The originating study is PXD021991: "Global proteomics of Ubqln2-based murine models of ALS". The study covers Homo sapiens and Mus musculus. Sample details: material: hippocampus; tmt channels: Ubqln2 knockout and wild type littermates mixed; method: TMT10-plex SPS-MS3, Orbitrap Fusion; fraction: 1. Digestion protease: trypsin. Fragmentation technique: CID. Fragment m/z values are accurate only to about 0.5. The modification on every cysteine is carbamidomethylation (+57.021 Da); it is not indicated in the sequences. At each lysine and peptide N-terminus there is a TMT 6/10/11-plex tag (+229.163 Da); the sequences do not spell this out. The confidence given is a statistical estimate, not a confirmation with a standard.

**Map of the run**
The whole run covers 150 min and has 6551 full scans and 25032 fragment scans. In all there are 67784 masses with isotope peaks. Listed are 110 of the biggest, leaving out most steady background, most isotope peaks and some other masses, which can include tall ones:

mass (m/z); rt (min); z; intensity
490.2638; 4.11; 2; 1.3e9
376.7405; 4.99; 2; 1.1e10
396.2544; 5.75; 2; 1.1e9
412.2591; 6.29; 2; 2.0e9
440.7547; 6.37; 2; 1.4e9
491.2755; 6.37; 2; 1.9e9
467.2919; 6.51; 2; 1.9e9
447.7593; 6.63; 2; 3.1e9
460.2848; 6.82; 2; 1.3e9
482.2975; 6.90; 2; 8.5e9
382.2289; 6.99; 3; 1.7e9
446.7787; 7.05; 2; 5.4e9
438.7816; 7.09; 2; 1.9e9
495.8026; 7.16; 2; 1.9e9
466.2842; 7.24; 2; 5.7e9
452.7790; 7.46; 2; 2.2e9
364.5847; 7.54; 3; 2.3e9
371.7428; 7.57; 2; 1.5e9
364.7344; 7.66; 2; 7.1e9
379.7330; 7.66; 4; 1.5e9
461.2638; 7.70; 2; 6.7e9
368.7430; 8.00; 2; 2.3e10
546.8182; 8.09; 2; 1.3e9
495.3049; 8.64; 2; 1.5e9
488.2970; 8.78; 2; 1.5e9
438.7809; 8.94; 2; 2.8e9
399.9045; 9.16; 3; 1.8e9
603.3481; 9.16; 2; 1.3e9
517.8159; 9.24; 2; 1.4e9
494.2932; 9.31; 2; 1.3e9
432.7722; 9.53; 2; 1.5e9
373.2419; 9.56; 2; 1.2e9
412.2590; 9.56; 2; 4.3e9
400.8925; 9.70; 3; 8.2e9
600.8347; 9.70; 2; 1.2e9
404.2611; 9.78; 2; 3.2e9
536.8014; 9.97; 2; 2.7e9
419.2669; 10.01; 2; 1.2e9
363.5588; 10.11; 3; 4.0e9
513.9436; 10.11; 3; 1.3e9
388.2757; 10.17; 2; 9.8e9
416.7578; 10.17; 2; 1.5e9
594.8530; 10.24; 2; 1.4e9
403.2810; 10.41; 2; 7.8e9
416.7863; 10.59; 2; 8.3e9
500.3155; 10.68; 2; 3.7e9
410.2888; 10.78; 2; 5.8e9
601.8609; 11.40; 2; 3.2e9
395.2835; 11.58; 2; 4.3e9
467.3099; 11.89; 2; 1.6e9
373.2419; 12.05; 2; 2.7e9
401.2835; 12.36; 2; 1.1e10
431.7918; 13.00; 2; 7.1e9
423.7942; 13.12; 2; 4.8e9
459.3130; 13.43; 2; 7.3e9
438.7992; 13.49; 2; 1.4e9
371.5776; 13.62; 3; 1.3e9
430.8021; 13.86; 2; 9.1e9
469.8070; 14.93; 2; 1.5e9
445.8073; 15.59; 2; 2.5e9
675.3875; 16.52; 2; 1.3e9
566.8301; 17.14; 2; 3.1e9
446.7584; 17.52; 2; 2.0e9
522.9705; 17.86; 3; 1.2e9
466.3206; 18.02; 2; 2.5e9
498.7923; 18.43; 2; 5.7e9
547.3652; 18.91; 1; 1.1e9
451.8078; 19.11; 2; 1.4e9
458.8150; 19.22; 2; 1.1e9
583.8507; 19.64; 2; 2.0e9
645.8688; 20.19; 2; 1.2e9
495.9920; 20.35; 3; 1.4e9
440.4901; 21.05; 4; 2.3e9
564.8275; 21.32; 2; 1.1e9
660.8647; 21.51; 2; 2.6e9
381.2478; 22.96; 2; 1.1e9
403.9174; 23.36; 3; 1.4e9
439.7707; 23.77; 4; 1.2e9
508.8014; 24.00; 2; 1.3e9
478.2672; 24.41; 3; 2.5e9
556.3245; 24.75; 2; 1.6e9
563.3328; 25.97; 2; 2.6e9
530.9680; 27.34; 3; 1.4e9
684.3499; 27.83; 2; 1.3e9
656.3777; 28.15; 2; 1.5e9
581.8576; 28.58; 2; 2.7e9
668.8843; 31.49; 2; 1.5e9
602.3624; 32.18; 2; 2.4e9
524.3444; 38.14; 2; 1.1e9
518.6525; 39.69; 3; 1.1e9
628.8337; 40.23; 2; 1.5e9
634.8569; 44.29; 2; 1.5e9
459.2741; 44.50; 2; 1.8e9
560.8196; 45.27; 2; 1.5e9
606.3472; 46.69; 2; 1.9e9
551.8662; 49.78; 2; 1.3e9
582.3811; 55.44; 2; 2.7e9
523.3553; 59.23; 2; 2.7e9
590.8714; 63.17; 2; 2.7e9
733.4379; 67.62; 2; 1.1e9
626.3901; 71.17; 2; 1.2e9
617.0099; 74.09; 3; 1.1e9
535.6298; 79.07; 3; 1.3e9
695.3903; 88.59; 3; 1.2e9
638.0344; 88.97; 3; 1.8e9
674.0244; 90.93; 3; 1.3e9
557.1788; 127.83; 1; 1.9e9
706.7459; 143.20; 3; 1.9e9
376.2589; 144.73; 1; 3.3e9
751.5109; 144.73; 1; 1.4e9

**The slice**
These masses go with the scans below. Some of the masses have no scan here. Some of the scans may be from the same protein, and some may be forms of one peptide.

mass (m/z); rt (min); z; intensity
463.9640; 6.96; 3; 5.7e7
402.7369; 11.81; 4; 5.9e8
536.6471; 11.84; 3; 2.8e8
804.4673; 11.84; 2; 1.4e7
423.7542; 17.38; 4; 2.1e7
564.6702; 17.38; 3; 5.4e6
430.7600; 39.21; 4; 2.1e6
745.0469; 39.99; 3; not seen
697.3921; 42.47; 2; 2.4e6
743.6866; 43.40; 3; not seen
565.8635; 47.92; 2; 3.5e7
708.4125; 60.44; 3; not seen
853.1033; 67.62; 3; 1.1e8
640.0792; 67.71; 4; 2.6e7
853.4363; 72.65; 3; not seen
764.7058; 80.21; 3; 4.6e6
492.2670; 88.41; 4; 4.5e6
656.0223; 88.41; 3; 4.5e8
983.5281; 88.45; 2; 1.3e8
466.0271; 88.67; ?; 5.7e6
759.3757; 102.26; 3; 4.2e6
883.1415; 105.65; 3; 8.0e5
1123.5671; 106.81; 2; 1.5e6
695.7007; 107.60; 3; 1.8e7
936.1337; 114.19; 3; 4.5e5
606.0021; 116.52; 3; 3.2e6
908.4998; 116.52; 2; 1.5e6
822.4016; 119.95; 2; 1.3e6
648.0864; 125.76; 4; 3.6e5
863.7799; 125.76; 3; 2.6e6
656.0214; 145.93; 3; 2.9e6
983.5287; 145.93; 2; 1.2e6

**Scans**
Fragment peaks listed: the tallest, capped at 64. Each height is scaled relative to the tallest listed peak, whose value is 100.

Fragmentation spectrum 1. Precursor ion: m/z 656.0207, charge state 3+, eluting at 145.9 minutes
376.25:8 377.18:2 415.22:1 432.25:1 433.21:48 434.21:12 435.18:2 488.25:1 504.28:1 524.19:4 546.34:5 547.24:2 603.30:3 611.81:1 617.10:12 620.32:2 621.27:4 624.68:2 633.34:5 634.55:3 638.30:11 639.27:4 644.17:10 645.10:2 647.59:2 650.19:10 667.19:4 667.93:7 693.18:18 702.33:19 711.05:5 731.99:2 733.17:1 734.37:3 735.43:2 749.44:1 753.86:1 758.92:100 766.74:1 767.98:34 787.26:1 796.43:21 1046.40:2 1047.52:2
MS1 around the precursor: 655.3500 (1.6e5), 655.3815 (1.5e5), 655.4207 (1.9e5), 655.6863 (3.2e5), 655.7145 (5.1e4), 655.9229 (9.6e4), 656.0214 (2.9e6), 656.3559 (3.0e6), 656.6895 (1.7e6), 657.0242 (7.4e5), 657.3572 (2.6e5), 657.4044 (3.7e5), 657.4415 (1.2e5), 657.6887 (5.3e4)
Match: CTELNQAWTSLGK, high
Source protein: Spectrin alpha chain, non-erythrocytic 1 (Sptan1, P16546)
Ion assignments: y1 376.25 | y1+i 377.18 | y2 433.21 | y2+i 434.21 | b7^2 524.19 | y3 546.34 | y3+i 547.24 | b8^2 or y9^2 617.10 | b3 620.32 | y4 633.34 | parent-H2O^3 650.19 | b9^2 667.19 | b10-H2O^2 or b10-NH3^2 702.33 | b10^2 711.05 | y5 734.37 | y5+i 735.43 | b7 1046.40

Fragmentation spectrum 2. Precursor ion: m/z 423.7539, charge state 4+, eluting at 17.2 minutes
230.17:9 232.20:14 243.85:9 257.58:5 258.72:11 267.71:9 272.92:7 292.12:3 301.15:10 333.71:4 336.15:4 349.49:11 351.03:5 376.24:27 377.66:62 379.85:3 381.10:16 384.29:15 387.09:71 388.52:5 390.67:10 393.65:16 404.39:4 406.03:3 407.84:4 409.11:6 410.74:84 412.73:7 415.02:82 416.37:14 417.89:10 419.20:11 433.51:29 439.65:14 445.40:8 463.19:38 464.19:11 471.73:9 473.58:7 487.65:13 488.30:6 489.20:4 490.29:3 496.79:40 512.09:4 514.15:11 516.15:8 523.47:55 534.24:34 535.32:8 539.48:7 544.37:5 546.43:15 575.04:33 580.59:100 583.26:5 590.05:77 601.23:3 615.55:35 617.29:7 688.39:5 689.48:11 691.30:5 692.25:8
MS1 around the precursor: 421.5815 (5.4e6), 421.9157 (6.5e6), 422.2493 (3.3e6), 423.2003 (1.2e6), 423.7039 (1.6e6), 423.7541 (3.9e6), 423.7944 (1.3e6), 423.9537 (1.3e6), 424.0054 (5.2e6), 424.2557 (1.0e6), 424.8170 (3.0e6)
Match: NAVSVHHALASK, high
Source protein: PH and SEC7 domain-containing protein 3 (Psd3, Q2PFD7)
Ion assignments: y2^2 232.20 | y3^2 267.71 | y1 376.24 | a2 or b9^3 387.09 | y9^3 393.65 | b2 415.02 | y2 463.19 | y2+i 464.19 | b7^2 or y7-H2O^2 487.65 | y7^2 496.79 | b3 514.15 | b8^2 523.47 | y3 534.24 | y3+i 535.32 | y8^2 546.43 | b4-H2O 583.26 | y9^2 590.05 | b4 601.23 | b10^2 615.55

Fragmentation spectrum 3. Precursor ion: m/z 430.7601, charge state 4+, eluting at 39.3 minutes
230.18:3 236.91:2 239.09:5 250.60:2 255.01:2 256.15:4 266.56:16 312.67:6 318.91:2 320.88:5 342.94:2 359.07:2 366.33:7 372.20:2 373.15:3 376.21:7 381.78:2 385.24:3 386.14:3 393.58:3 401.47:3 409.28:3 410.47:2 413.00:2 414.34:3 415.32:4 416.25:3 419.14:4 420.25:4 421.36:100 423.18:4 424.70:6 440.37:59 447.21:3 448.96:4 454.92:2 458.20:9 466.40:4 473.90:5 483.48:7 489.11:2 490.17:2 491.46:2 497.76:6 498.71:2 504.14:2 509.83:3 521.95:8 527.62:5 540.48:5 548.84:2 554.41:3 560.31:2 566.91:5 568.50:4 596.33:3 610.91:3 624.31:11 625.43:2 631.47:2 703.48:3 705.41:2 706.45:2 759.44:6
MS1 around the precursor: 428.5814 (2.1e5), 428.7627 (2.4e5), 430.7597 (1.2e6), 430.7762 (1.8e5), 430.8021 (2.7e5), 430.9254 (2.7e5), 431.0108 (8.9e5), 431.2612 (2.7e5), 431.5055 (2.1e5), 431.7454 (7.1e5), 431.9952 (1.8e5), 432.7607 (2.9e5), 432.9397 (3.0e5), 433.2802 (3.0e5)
Match: RNILDVRPPASPR, high
Source protein: Coronin-6 (Coro6, Q920M5)
Ion assignments: b5^2 421.36 | y8^2 440.37 | y6 624.31 | y6+i 625.43

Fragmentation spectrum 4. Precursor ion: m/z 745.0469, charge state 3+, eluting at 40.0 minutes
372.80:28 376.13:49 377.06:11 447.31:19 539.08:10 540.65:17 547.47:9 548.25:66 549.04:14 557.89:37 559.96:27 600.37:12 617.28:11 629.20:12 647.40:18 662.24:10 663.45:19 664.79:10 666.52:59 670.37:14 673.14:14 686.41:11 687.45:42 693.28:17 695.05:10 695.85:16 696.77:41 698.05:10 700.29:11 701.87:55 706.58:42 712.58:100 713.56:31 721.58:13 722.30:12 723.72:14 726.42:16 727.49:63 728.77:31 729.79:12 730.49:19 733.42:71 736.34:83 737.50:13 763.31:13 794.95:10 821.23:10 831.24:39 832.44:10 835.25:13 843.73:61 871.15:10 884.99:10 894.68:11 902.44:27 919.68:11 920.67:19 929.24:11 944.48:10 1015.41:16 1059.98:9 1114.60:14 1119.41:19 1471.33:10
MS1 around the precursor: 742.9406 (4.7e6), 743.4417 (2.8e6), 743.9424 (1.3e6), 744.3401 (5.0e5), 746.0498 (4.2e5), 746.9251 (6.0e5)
Match: SHSS(ph)PSLNPDASPVTAK, medium; or SHS(ph)SPSLNPDASPVTAK, very low; or SHSSPS(ph)LNPDASPVTAK, very low
Too few site-determining ions to place the modification firmly.
Source protein: PH and SEC7 domain-containing protein 3 (Psd3, Q2PFD7)
Ion assignments, assuming the first: y5^2 372.80 | y1 376.13 | y1+i 377.06 | y2 447.31 | y3 548.25 | y9^2 557.89 | b9-H3PO4^2 or b8^2 559.96 | b10-H3PO4^2 617.28 | y4 647.40 | y11-H2O^2 662.24 | b10^2 666.52 | b12-H3PO4^2 696.77 | b11^2 701.87 | parent-H3PO4^3 712.58 | y5-H2O 726.42 | b12-H2O^2 736.34 | y13^2 763.31 | y6 831.24 | y6+i 832.44 | b14^2 843.73 | b15-H2O^2 884.99 | y7 902.44 | b16^2 929.24 | y9 1114.60 | b8 1119.41

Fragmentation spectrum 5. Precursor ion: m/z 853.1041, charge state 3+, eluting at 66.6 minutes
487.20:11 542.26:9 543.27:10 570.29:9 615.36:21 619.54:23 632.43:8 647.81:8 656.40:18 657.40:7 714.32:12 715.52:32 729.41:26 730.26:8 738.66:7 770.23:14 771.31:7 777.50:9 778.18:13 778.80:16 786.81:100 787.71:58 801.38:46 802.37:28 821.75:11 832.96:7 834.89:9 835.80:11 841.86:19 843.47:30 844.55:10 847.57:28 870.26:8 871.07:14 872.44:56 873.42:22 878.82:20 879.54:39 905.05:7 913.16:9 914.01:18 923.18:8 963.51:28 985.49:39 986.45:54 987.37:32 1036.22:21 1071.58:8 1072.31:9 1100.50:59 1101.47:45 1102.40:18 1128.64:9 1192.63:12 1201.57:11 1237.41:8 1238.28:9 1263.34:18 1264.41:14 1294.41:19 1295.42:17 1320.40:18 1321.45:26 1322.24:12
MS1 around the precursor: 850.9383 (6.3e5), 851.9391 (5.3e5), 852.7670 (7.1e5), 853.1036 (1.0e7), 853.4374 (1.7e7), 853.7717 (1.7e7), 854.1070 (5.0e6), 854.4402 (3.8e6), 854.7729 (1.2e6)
Match: NQALNTDNYGHDLASVQALQR, high
Source protein: Spectrin alpha chain, non-erythrocytic 1 (Sptan1, P16546)
Ion assignments: y4 487.20 | b3 543.27 | y5 615.36 | y11^2 619.54 | y12^2 647.81 | b4 656.40 | b4+i 657.40 | y6 714.32 | b11^2 or y13^2 729.41 | y20^3 738.66 | b12^2 or y14^2 786.81 | y7 801.38 | y7+i 802.37 | b13^2 843.47 | y8 872.44 | y8+i 873.42 | b14^2 878.82 | y9 985.49 | b7 986.45 | b7+i 987.37 | b17^2 1036.22 | b18^2 1071.58 | y10 or b8 1100.50

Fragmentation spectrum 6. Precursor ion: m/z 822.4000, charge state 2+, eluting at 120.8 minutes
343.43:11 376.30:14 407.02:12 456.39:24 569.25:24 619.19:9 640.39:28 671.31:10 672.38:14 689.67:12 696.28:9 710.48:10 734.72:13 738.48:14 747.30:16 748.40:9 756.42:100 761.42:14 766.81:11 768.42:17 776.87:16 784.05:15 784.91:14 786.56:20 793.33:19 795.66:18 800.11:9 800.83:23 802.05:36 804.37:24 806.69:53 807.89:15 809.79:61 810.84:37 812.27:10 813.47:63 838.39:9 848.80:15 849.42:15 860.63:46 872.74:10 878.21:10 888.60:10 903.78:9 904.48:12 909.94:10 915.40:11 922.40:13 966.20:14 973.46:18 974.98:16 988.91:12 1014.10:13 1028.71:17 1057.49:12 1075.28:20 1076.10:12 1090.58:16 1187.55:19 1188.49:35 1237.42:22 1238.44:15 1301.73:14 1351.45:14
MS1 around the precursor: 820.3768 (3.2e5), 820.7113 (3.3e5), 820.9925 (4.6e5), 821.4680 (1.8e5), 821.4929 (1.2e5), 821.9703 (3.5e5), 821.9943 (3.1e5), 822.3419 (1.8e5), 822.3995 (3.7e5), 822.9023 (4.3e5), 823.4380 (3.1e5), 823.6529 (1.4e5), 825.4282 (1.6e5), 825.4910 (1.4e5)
Match: LLLAGYDDFNCN, high
Source protein: Guanine nucleotide-binding protein G(I)/G(S)/G(T) subunit beta-1 (Gnb1, P62874) (or a close relative)
Ion assignments: b1 343.43 | y3 407.02 | b2 456.39 | b3 569.25 | b4 640.39 | y6 784.05 | parent-H2O^2 813.47 | b6 860.63 | y9 1075.28 | y9+i 1076.10 | b8 1090.58 | y10 1188.49 | b9 1237.42 | b9+i 1238.44 | b10 1351.45

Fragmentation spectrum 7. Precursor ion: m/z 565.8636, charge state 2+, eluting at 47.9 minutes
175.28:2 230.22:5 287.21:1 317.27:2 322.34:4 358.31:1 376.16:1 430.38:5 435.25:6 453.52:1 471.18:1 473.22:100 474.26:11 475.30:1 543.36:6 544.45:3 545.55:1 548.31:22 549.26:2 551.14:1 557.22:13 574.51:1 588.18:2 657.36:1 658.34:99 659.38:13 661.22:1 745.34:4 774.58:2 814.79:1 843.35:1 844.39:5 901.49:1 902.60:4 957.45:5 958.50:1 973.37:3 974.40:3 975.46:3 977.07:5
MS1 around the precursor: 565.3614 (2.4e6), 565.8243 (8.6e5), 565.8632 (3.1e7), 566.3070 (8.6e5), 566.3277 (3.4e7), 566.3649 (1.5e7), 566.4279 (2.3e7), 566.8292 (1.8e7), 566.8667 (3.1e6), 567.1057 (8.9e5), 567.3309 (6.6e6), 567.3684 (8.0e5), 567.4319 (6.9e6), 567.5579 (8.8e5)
Match: SLRASVLR, medium
Source protein: Fibronectin type III domain-containing protein 10 (FNDC10, F2Z333, Homo sapiens), if the peptide is right
Ion assignments: b2 430.38 | parent-H2O^2 557.22

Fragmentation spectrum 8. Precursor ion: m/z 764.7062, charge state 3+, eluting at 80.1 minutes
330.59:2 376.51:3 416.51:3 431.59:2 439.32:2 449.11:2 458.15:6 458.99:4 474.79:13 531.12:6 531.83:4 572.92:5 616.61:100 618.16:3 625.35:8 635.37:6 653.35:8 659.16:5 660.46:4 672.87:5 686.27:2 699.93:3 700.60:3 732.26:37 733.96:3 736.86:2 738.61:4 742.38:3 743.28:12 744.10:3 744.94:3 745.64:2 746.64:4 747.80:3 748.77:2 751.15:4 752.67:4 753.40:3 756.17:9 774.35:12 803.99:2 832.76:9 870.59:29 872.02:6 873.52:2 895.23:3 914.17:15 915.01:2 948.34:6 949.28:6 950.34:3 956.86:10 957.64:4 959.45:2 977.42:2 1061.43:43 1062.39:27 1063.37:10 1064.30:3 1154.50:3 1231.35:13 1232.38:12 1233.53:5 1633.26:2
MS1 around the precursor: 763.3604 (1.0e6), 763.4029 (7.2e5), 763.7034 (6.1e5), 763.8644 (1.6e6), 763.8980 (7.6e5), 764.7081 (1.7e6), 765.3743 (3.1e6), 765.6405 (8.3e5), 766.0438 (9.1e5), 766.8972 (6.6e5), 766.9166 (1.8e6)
Match: DCGEWAIPGGM(ox)VDPGEK, fairly high
Source protein: ADP-ribose pyrophosphatase, mitochondrial (Nudt9, Q8BVU5)
Ion assignments: b6^2 474.79 | y10^2 616.61 | y11^2 672.87 | y5-H2O 756.17 | y5 774.35 | y6 873.52 | b6 948.34 | b7 1061.43 | b7+i 1062.39 | y10 1231.35 | y10+i 1232.38

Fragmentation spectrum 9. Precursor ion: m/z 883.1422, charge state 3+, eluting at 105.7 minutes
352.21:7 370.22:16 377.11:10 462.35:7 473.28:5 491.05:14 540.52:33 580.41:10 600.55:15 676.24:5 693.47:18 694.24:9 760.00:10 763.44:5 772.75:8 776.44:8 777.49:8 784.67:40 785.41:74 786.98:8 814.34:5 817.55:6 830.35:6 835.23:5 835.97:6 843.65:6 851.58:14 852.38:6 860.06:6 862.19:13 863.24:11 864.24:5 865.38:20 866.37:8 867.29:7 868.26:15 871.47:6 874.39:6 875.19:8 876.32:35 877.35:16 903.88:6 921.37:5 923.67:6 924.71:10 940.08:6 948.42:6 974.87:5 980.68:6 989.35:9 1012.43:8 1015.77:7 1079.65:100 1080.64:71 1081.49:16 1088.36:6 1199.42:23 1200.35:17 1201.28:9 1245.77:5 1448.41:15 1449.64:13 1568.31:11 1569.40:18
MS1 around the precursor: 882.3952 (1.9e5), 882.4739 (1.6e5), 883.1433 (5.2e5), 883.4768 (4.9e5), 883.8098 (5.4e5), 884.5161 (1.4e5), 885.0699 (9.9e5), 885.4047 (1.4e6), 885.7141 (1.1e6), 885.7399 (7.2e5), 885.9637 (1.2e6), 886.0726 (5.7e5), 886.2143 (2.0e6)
Match: IPNQALGGVPGSQPLLPSGM(ox)DPTR, fairly high
Source protein: Single-stranded DNA-binding protein 2 (Ssbp2, Q9CYZ8)
Ion assignments: b5^2 377.11 | b9^2 540.52 | y11^2 600.55 | y15^2 784.67 | y8 876.32 | y8+i 877.35 | y9 989.35 | b9 1079.65 | y11 1199.42 | y11+i 1200.35 | b13 1448.41

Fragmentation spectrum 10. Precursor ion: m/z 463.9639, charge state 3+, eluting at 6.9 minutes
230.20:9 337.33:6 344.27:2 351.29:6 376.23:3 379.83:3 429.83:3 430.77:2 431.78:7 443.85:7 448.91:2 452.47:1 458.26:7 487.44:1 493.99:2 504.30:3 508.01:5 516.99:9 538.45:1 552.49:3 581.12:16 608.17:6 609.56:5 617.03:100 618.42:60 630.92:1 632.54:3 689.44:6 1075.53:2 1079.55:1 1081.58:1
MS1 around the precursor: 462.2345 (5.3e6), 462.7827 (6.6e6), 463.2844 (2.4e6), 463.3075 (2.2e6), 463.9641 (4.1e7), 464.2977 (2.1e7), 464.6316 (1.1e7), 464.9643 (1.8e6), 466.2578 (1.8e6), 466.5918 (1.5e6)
Match: GKGGQQK, fairly high
Source protein: RIKEN cDNA 5430401F13 gene (5430401F13Rik, E9Q328)
Ion assignments: b3^2 351.29 | y1 376.23 | b4^2 379.83 | b5^2 443.85 | parent-H2O^3 458.26 | y2 504.30 | b6^2 508.01 | y6^2 552.49 | y3 632.54 | y4 689.44

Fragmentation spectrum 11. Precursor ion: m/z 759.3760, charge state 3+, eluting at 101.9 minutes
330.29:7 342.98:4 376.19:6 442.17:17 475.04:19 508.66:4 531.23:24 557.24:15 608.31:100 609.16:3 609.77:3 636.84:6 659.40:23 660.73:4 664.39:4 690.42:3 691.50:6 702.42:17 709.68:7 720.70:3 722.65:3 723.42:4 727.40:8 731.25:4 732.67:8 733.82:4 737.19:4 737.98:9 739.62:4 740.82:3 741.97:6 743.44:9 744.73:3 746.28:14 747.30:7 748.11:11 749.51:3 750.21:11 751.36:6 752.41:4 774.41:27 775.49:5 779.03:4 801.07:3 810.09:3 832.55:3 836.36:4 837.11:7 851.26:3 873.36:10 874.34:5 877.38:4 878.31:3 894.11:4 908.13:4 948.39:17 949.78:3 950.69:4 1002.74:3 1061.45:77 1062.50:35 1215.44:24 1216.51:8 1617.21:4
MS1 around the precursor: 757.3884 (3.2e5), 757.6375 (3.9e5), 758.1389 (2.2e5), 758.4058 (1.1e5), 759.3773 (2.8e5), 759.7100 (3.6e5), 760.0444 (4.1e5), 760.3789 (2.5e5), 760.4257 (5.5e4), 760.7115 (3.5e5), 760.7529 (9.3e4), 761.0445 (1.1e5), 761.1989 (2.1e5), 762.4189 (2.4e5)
Compared with scan 8, this peptide measures about 15.99 Da lighter. The peaks in common include that scan's b6, y5 and y6.
Match: DCGEWAIPGGMVDPGEK, high
Source protein: ADP-ribose pyrophosphatase, mitochondrial (Nudt9, Q8BVU5)
Ion assignments: y4^2 330.29 | y1 376.19 | y8^2 531.23 | y10^2 or b9^2 608.31 | b10^2 636.84 | y4 659.40 | b11^2 702.42 | y5 774.41 | y5+i 775.49 | y6 873.36 | y6+i 874.34 | b6 948.39 | y8 or b7 1061.45 | b9 or y10 1215.44

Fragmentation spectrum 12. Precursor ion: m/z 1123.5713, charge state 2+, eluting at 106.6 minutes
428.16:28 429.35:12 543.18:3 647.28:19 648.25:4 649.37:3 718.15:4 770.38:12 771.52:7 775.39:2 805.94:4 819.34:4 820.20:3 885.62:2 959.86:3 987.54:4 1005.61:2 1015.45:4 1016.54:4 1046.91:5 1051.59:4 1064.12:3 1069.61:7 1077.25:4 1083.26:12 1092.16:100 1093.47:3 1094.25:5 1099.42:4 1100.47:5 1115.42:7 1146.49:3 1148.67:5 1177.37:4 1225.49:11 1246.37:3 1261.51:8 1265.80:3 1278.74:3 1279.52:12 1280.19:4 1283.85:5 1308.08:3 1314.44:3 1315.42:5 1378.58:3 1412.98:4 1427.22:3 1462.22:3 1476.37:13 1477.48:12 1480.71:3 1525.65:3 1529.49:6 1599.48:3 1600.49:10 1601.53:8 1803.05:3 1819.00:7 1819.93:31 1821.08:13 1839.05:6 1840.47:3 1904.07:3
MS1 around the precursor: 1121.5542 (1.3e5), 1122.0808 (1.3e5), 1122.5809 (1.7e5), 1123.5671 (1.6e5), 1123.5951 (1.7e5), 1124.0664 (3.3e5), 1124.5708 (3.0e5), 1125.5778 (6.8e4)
Match: ACADATLSQITN(deam)NIDPVGR, low; or ACADATLSQ(deam)ITNNIDPVGR, very low
Too few site-determining ions to place the modification firmly.
Source protein: Guanine nucleotide-binding protein G(I)/G(S)/G(T) subunit beta-1 (Gnb1, P62874)
Ion assignments, assuming the first: y4 428.16 | y5 543.18 | b4 647.28 | b4+i 648.25 | b5 718.15 | y7 770.38 | y7+i 771.52 | b6 819.34 | b6+i 820.20 | y10 1099.42 | b15 1819.00

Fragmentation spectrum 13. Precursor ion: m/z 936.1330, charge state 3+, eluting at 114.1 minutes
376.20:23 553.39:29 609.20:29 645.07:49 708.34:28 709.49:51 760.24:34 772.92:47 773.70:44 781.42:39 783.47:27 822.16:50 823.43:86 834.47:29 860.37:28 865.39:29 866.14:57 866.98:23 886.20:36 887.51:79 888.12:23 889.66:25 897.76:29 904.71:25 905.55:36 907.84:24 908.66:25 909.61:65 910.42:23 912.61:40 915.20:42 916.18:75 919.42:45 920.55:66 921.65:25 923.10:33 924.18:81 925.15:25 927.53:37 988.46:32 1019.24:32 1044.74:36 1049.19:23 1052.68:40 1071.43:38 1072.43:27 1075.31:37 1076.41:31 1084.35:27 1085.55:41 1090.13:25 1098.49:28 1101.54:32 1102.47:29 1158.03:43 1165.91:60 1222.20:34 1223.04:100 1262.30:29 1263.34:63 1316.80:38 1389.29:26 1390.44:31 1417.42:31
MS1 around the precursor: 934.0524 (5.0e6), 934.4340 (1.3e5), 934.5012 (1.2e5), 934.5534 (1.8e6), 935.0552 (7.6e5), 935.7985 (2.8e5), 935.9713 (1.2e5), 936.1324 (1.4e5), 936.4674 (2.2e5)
Match: YTEHSTVGLAQQWDQLDQLGMR as its M+1 isotope, medium; or YTEHSTVGLAQQWDQLDQ(deam)LGMR, very low
Source protein: Spectrin alpha chain, non-erythrocytic 1 (Sptan1, P16546), if the peptide is right
Ion assignments, assuming the first: b9^2 609.20 | b10^2 645.07 | b4 760.24 | b12^2 772.92 | b13^2 866.14 | y9 1075.31 | y9+i 1076.41 | b17^2 1101.54 | b18^2 1165.91 | b19^2 1222.20

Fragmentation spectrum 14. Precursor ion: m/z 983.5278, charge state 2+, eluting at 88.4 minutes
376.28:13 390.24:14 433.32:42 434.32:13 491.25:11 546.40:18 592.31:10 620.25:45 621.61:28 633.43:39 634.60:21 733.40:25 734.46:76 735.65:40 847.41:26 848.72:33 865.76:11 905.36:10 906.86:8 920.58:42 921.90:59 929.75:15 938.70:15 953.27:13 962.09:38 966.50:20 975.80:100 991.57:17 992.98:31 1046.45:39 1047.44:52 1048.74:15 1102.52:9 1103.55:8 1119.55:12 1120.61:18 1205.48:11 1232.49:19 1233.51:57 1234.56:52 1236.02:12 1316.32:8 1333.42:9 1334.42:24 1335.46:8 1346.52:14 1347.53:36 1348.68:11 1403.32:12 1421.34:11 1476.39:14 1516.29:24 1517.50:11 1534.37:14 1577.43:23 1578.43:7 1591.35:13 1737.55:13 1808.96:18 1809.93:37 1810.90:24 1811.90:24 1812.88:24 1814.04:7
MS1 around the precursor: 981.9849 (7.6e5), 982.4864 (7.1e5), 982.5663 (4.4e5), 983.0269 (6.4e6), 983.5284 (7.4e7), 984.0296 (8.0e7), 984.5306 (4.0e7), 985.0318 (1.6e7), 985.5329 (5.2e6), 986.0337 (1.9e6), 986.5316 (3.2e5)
The same neutral mass as scan 1, in a different charge state, but 58 min earlier. Shared peaks include scan 1's b3, b7, y1, y2, y3, y4 and y5.
Match: CTELNQAWTSLGK, high
Source protein: Spectrin alpha chain, non-erythrocytic 1 (Sptan1, P16546)
Ion assignments: y1 376.28 | b1 390.24 | y2 433.32 | y2+i 434.32 | b2 491.25 | y3 546.40 | a3 592.31 | b3 620.25 | y4 633.43 | y4+i 634.60 | b4 733.40 | y5 734.46 | y5+i 735.65 | b5 847.41 | y6 920.58 | y7 991.57 | b7 1046.45 | y8-NH3 1102.52 | y8 1119.55 | b8 1232.49 | y9 1233.51 | y9+i 1234.56

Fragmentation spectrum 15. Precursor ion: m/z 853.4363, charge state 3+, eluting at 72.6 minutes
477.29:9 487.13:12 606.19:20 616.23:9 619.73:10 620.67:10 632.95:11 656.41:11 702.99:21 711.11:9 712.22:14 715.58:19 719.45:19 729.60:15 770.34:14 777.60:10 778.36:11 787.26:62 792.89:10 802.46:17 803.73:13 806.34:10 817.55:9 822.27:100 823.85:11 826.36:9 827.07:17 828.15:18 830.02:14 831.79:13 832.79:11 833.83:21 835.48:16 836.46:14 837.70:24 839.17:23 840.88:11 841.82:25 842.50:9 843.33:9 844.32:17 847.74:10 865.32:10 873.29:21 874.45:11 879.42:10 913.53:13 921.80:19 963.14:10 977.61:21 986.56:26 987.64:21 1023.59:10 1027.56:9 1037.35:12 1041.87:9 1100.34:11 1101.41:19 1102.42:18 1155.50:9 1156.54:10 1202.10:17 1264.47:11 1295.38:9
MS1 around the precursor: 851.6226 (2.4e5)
Match: NQALNTDNYGHDLASVQ(deam)ALQR, medium; or NQALNTDNYGHDLASVQALQ(deam)R, very low
Too few site-determining ions to place the modification firmly.
Source protein: Spectrin alpha chain, non-erythrocytic 1 (Sptan1, P16546)
Ion assignments, assuming the first: y4 or y13^3 487.13 | y5 616.23 | b4 656.41 | y6 715.58 | b11^2 729.60 | b5 770.34 | y14^2 or b12^2 787.26 | y7 802.46 | y15^2 844.32 | parent-H2O^3 847.74 | y9 or b7 986.56

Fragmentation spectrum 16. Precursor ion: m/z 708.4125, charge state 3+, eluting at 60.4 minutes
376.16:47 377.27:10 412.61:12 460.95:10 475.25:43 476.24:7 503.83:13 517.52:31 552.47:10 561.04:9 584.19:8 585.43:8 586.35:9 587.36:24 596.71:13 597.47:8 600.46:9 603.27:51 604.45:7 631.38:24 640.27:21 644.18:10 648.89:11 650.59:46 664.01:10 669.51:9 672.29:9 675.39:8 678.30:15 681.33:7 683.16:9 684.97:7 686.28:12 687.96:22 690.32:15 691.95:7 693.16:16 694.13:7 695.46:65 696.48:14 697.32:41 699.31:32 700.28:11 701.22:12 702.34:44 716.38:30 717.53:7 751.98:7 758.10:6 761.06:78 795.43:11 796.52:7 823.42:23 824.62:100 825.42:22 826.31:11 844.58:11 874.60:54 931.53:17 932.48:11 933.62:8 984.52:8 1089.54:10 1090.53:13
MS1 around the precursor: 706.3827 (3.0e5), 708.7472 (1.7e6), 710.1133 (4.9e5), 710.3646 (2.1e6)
Match: LQ(deam)QSHPLSASQIQVK, very low; or LQQ(deam)SHPLSASQIQVK, very low
Too few site-determining ions to place the modification firmly.
Source protein: Spectrin alpha chain, non-erythrocytic 1 (Sptan1, P16546), if the peptide is right
Ion assignments, assuming the first: y1 376.16 | y1+i 377.27 | b5^2 412.61 | y2 475.25 | y2+i 476.24 | b7^2 517.52 | b9^2 596.71 | y3 603.27 | y3+i 604.45 | b10-H2O^2 631.38 | b10^2 640.27 | y10^2 650.59 | b11-H2O^2 695.46 | parent-H2O^3 702.34 | y4 716.38 | y4+i 717.53 | b12-H2O^2 751.98 | b12^2 761.06 | b13^2 824.62 | y5 844.58 | b14^2 874.60 | y6 931.53 | y6+i 932.48 | y7-H2O 984.52 | y8 1089.54

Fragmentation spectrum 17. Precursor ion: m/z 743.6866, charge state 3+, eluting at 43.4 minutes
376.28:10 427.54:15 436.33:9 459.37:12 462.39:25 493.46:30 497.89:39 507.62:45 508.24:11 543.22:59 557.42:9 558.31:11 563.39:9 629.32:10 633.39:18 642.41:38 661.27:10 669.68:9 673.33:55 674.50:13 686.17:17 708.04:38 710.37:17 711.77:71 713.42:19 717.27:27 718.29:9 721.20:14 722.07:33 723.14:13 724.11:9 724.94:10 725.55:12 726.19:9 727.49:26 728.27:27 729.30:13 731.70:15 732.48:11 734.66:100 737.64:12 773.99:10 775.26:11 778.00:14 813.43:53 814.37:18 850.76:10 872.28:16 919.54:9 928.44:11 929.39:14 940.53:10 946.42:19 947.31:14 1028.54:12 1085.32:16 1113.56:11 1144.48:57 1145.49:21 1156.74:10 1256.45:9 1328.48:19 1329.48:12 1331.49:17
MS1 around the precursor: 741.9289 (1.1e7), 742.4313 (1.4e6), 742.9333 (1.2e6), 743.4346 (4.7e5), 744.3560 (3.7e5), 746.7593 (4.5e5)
Match: GLEGMHCAPTPDSGVVCGR, fairly high
Source protein: Neuronal acetylcholine receptor subunit alpha-7 (Chrna7, P49582)
Ion assignments: b7^2 507.62 | b8^2 543.22 | y6-H2O 629.32 | b10-H2O^2 633.39 | b10^2 642.41 | b5 or y7-NH3 717.27 | y7 734.66 | y15-H2O^2 813.43 | y16^2 850.76 | b16^2 919.54 | y9 946.42 | y9+i 947.31 | b8 1085.32 | y11 1144.48 | y11+i 1145.49

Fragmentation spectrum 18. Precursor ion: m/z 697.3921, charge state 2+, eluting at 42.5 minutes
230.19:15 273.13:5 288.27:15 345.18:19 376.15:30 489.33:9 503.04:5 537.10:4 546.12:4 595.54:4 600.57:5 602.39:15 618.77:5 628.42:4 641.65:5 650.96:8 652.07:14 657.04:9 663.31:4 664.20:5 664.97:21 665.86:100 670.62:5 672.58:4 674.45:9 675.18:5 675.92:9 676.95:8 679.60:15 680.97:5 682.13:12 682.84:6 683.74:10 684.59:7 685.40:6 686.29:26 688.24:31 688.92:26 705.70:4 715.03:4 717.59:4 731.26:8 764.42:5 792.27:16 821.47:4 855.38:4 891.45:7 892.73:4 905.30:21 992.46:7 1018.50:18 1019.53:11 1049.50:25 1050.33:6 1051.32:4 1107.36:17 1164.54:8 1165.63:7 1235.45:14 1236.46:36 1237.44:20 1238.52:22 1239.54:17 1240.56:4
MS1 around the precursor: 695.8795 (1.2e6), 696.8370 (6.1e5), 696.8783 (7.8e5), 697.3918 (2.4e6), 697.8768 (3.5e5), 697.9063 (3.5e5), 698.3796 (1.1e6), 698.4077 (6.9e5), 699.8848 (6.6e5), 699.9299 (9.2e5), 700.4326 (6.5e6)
Match: DGTCELLK, high
Source protein: Aprataxin (Aptx, Q7TQC5)
Ion assignments: b1 345.18 | y1 376.15 | y2 489.33 | y3 602.39 | b4 663.31 | parent-H2O^2 688.24 | b5 792.27 | y5 891.45 | b6 905.30 | y6 992.46 | b7 1018.50 | b7+i 1019.53 | y7 1049.50 | y7+i 1050.33

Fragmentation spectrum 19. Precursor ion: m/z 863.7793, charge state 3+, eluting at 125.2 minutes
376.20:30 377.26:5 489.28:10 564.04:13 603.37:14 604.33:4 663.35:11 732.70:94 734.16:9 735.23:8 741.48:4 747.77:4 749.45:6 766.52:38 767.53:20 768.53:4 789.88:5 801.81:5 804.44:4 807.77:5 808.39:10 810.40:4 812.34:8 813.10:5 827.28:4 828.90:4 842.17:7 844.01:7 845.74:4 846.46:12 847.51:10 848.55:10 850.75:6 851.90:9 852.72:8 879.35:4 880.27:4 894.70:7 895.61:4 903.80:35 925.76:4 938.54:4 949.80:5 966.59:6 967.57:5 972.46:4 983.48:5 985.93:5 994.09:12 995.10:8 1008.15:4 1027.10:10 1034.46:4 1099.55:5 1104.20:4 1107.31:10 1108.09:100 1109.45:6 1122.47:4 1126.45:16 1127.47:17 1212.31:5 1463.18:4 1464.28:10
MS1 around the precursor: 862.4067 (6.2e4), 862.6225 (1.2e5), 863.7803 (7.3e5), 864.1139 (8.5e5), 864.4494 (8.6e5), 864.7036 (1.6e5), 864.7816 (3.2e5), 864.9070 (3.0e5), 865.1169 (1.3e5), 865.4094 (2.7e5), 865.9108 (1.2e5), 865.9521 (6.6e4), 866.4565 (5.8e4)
Match: GNYVACGGLDNICSIYNLK, high
Source protein: Guanine nucleotide-binding protein G(I)/G(S)/G(T) subunit beta-1 (Gnb1, P62874) (or a close relative)
Ion assignments: y1 376.20 | y1+i 377.26 | y2 489.28 | b3 or y7^2 564.04 | y3 603.37 | y3+i 604.33 | b4 663.35 | b12^2 732.70 | b5 734.16 | y4-NH3 749.45 | y4 766.52 | y4+i 767.53 | b13^2 812.34 | y5 879.35 | b15-H2O^2 903.80 | y6 966.59 | b16^2 994.09 | b18^2 1107.31 | y7-NH3 1109.45 | y7 1126.45

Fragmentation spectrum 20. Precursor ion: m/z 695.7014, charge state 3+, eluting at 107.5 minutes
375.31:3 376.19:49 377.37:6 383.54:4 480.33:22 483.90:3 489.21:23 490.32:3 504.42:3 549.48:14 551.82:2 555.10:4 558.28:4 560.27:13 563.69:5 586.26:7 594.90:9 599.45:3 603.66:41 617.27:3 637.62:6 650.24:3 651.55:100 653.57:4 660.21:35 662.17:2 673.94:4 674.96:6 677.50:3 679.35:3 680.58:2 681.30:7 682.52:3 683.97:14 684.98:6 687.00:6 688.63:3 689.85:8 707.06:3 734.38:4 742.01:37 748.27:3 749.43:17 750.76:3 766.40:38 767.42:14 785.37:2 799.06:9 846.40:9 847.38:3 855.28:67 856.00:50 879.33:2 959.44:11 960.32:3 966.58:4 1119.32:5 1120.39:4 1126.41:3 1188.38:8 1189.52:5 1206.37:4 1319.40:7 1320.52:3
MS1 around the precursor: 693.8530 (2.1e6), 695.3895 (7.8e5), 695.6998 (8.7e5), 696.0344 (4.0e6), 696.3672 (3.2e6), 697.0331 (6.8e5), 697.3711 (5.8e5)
Against scan 19, this peptide measures about 504.23 Da lighter. Recurring here: scan 19's y1, y2, y4, y6 and y7. Moved by the same mass, divided by the ion's charge: scan 19's b12^2 to 480.33 (b7^2 here), b13^2 to 560.27 (b8^2 here), b16^2 to 742.01 (b11^2 here), b18^2 to 855.28 (b13^2 here).
Match: CGGLDNICSIYNLK, high
Source protein: Guanine nucleotide-binding protein G(I)/G(S)/G(T) subunit beta-1 (Gnb1, P62874) (or a close relative)
Ion assignments: y1 376.19 | y1+i 377.37 | b7^2 480.33 | y2 489.21 | y2+i 490.32 | b8^2 560.27 | y7^2 563.69 | b9-H2O^2 594.90 | b9^2 603.66 | b4 617.27 | b10-H2O^2 651.55 | b10^2 660.21 | y9^2 677.50 | parent-H2O^3 689.85 | b11^2 742.01 | y4-NH3 749.43 | y4 766.40 | y4+i 767.42 | b12^2 799.06 | b6 846.40 | b6+i 847.38 | b13^2 855.28 | b7 959.44 | b7+i 960.32 | y6 966.58 | b8 1119.32 | b8+i 1120.39 | y7 1126.41 | b9 1206.37

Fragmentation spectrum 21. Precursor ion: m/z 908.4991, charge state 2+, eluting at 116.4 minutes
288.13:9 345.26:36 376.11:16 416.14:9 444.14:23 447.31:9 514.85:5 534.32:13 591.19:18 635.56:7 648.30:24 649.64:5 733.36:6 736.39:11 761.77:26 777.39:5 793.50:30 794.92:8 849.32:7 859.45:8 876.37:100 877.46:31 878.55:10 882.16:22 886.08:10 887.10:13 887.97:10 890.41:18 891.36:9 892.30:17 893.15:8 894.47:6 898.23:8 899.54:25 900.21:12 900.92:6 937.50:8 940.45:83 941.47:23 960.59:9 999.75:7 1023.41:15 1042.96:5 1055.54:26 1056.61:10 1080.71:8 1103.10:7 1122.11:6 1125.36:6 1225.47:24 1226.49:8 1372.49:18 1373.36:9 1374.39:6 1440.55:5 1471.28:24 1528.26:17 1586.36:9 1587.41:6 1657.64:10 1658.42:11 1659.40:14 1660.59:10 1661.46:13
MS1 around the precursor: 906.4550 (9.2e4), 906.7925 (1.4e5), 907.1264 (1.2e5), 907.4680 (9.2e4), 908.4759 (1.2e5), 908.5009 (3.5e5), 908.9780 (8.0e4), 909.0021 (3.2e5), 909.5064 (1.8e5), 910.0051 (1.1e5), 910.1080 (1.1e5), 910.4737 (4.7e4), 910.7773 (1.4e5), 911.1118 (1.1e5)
Match: DVFGLDFGTTSAK, high
Source protein: Leucine-zipper-like transcriptional regulator 1 (Lztr1, Q9CQ33)
Ion assignments: b1 345.26 | y1 376.11 | a2 416.14 | b2 444.14 | y2 447.31 | y3 534.32 | b3 591.19 | y4 635.56 | b4 648.30 | a5 733.36 | y5 736.39 | y6 793.50 | b6 876.37 | b6+i 877.46 | parent-H2O^2 899.54 | parent-NH3^2 900.21 | y7 940.45 | y7+i 941.47 | b7 1023.41 | y8 1055.54 | y8+i 1056.61 | b8 1080.71 | y10 1225.47 | y10+i 1226.49 | y11 1372.49 | y11+i 1373.36 | b12 1440.55

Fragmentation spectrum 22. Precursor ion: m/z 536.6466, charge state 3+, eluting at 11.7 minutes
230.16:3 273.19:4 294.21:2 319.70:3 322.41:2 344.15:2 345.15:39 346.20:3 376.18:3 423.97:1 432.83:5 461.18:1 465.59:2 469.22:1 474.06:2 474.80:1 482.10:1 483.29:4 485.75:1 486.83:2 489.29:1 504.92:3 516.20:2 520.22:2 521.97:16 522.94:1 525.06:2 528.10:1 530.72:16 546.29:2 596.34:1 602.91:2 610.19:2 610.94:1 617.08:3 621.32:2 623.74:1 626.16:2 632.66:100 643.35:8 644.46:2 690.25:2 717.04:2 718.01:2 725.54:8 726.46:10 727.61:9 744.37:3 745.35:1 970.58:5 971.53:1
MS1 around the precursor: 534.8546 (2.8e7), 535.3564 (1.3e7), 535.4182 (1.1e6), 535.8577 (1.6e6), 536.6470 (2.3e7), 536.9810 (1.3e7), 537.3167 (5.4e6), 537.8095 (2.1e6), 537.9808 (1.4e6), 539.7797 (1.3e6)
Match: DHRPETPGIK, high
Source protein: PH and SEC7 domain-containing protein 3 (Psd3, Q2PFD7)
Ion assignments: b3^2 319.70 | b1 345.15 | y1 376.18 | b5^2 432.83 | b6^2 483.29 | parent-H2O^3 530.72 | y9^2 632.66 | y4 643.35 | y4+i 644.46 | y5-H2O 726.46 | y5 744.37 | y5+i 745.35 | y7 970.58 | y7+i 971.53

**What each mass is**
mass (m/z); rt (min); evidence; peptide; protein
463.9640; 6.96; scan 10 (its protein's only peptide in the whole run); GKGGQQK; RIKEN cDNA 5430401F13 gene (E9Q328) (rests on one peptide)
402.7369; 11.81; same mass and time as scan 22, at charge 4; DHRPETPGIK; Psd3
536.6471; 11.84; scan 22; DHRPETPGIK; Psd3
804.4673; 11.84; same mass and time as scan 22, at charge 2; DHRPETPGIK; Psd3
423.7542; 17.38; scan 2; NAVSVHHALASK; Psd3
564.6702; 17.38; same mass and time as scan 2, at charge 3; NAVSVHHALASK; Psd3
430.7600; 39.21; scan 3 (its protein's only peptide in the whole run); RNILDVRPPASPR; Coro6 (rests on one peptide)
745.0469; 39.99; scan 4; SHSS(ph)PSLNPDASPVTAK (site uncertain); Psd3
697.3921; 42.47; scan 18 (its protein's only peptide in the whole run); DGTCELLK; Aptx (rests on one peptide)
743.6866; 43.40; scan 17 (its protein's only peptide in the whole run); GLEGMHCAPTPDSGVVCGR; Chrna7 (rests on one peptide)
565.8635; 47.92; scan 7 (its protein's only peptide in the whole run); SLRASVLR (uncertain); FNDC10, if the peptide is right (rests on one peptide)
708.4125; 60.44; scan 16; LQ(deam)QSHPLSASQIQVK (only a guess); Sptan1, if the peptide is right
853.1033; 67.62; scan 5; NQALNTDNYGHDLASVQALQR; Sptan1
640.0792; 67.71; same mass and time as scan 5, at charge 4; NQALNTDNYGHDLASVQALQR; Sptan1
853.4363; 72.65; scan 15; NQALNTDNYGHDLASVQ(deam)ALQR (site uncertain); Sptan1
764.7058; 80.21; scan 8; DCGEWAIPGGM(ox)VDPGEK; Nudt9
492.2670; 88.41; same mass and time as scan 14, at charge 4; CTELNQAWTSLGK; Sptan1
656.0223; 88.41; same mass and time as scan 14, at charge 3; CTELNQAWTSLGK; Sptan1
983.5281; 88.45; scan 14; CTELNQAWTSLGK; Sptan1
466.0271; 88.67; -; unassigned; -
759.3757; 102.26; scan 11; DCGEWAIPGGMVDPGEK; Nudt9
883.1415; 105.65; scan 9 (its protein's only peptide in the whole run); IPNQALGGVPGSQPLLPSGM(ox)DPTR; Ssbp2 (rests on one peptide)
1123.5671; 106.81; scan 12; ACADATLSQITN(deam)NIDPVGR (site uncertain); Gnb1
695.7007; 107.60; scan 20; CGGLDNICSIYNLK; Gnb1 (or a close relative)
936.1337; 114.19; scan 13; YTEHSTVGLAQQWDQLDQLGMR as its M+1 isotope (uncertain); Sptan1, if the peptide is right
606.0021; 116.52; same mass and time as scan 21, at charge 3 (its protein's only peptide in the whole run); DVFGLDFGTTSAK; Lztr1 (rests on one peptide)
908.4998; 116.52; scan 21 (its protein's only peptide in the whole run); DVFGLDFGTTSAK; Lztr1 (rests on one peptide)
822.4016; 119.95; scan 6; LLLAGYDDFNCN; Gnb1 (or a close relative)
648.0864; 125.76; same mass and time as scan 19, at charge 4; GNYVACGGLDNICSIYNLK; Gnb1 (or a close relative)
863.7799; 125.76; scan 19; GNYVACGGLDNICSIYNLK; Gnb1 (or a close relative)
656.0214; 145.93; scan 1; CTELNQAWTSLGK; Sptan1
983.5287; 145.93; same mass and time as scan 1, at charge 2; CTELNQAWTSLGK; Sptan1

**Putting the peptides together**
- Scans 1, 5, 14 and 15: 2 peptides of Spectrin alpha chain, non-erythrocytic 1 (Sptan1, P16546). These scans cover residues 1253-1273 and 1314-1326 of its 2472 residues. Scans 13 and 16 may belong here too.
- Scans 2, 4 and 22: 3 peptides of PH and SEC7 domain-containing protein 3 (Psd3, Q2PFD7). These scans cover residues 833-844, 998-1014 and 1024-1033 of its 1037 residues.
- Scans 6, 12, 19 and 20: 4 peptides of Guanine nucleotide-binding protein G(I)/G(S)/G(T) subunit beta-1 (Gnb1, P62874). These scans cover residues 24-42, 109-127 and 284-295 of its 340 residues. 3 of the peptides could also come from a close relative.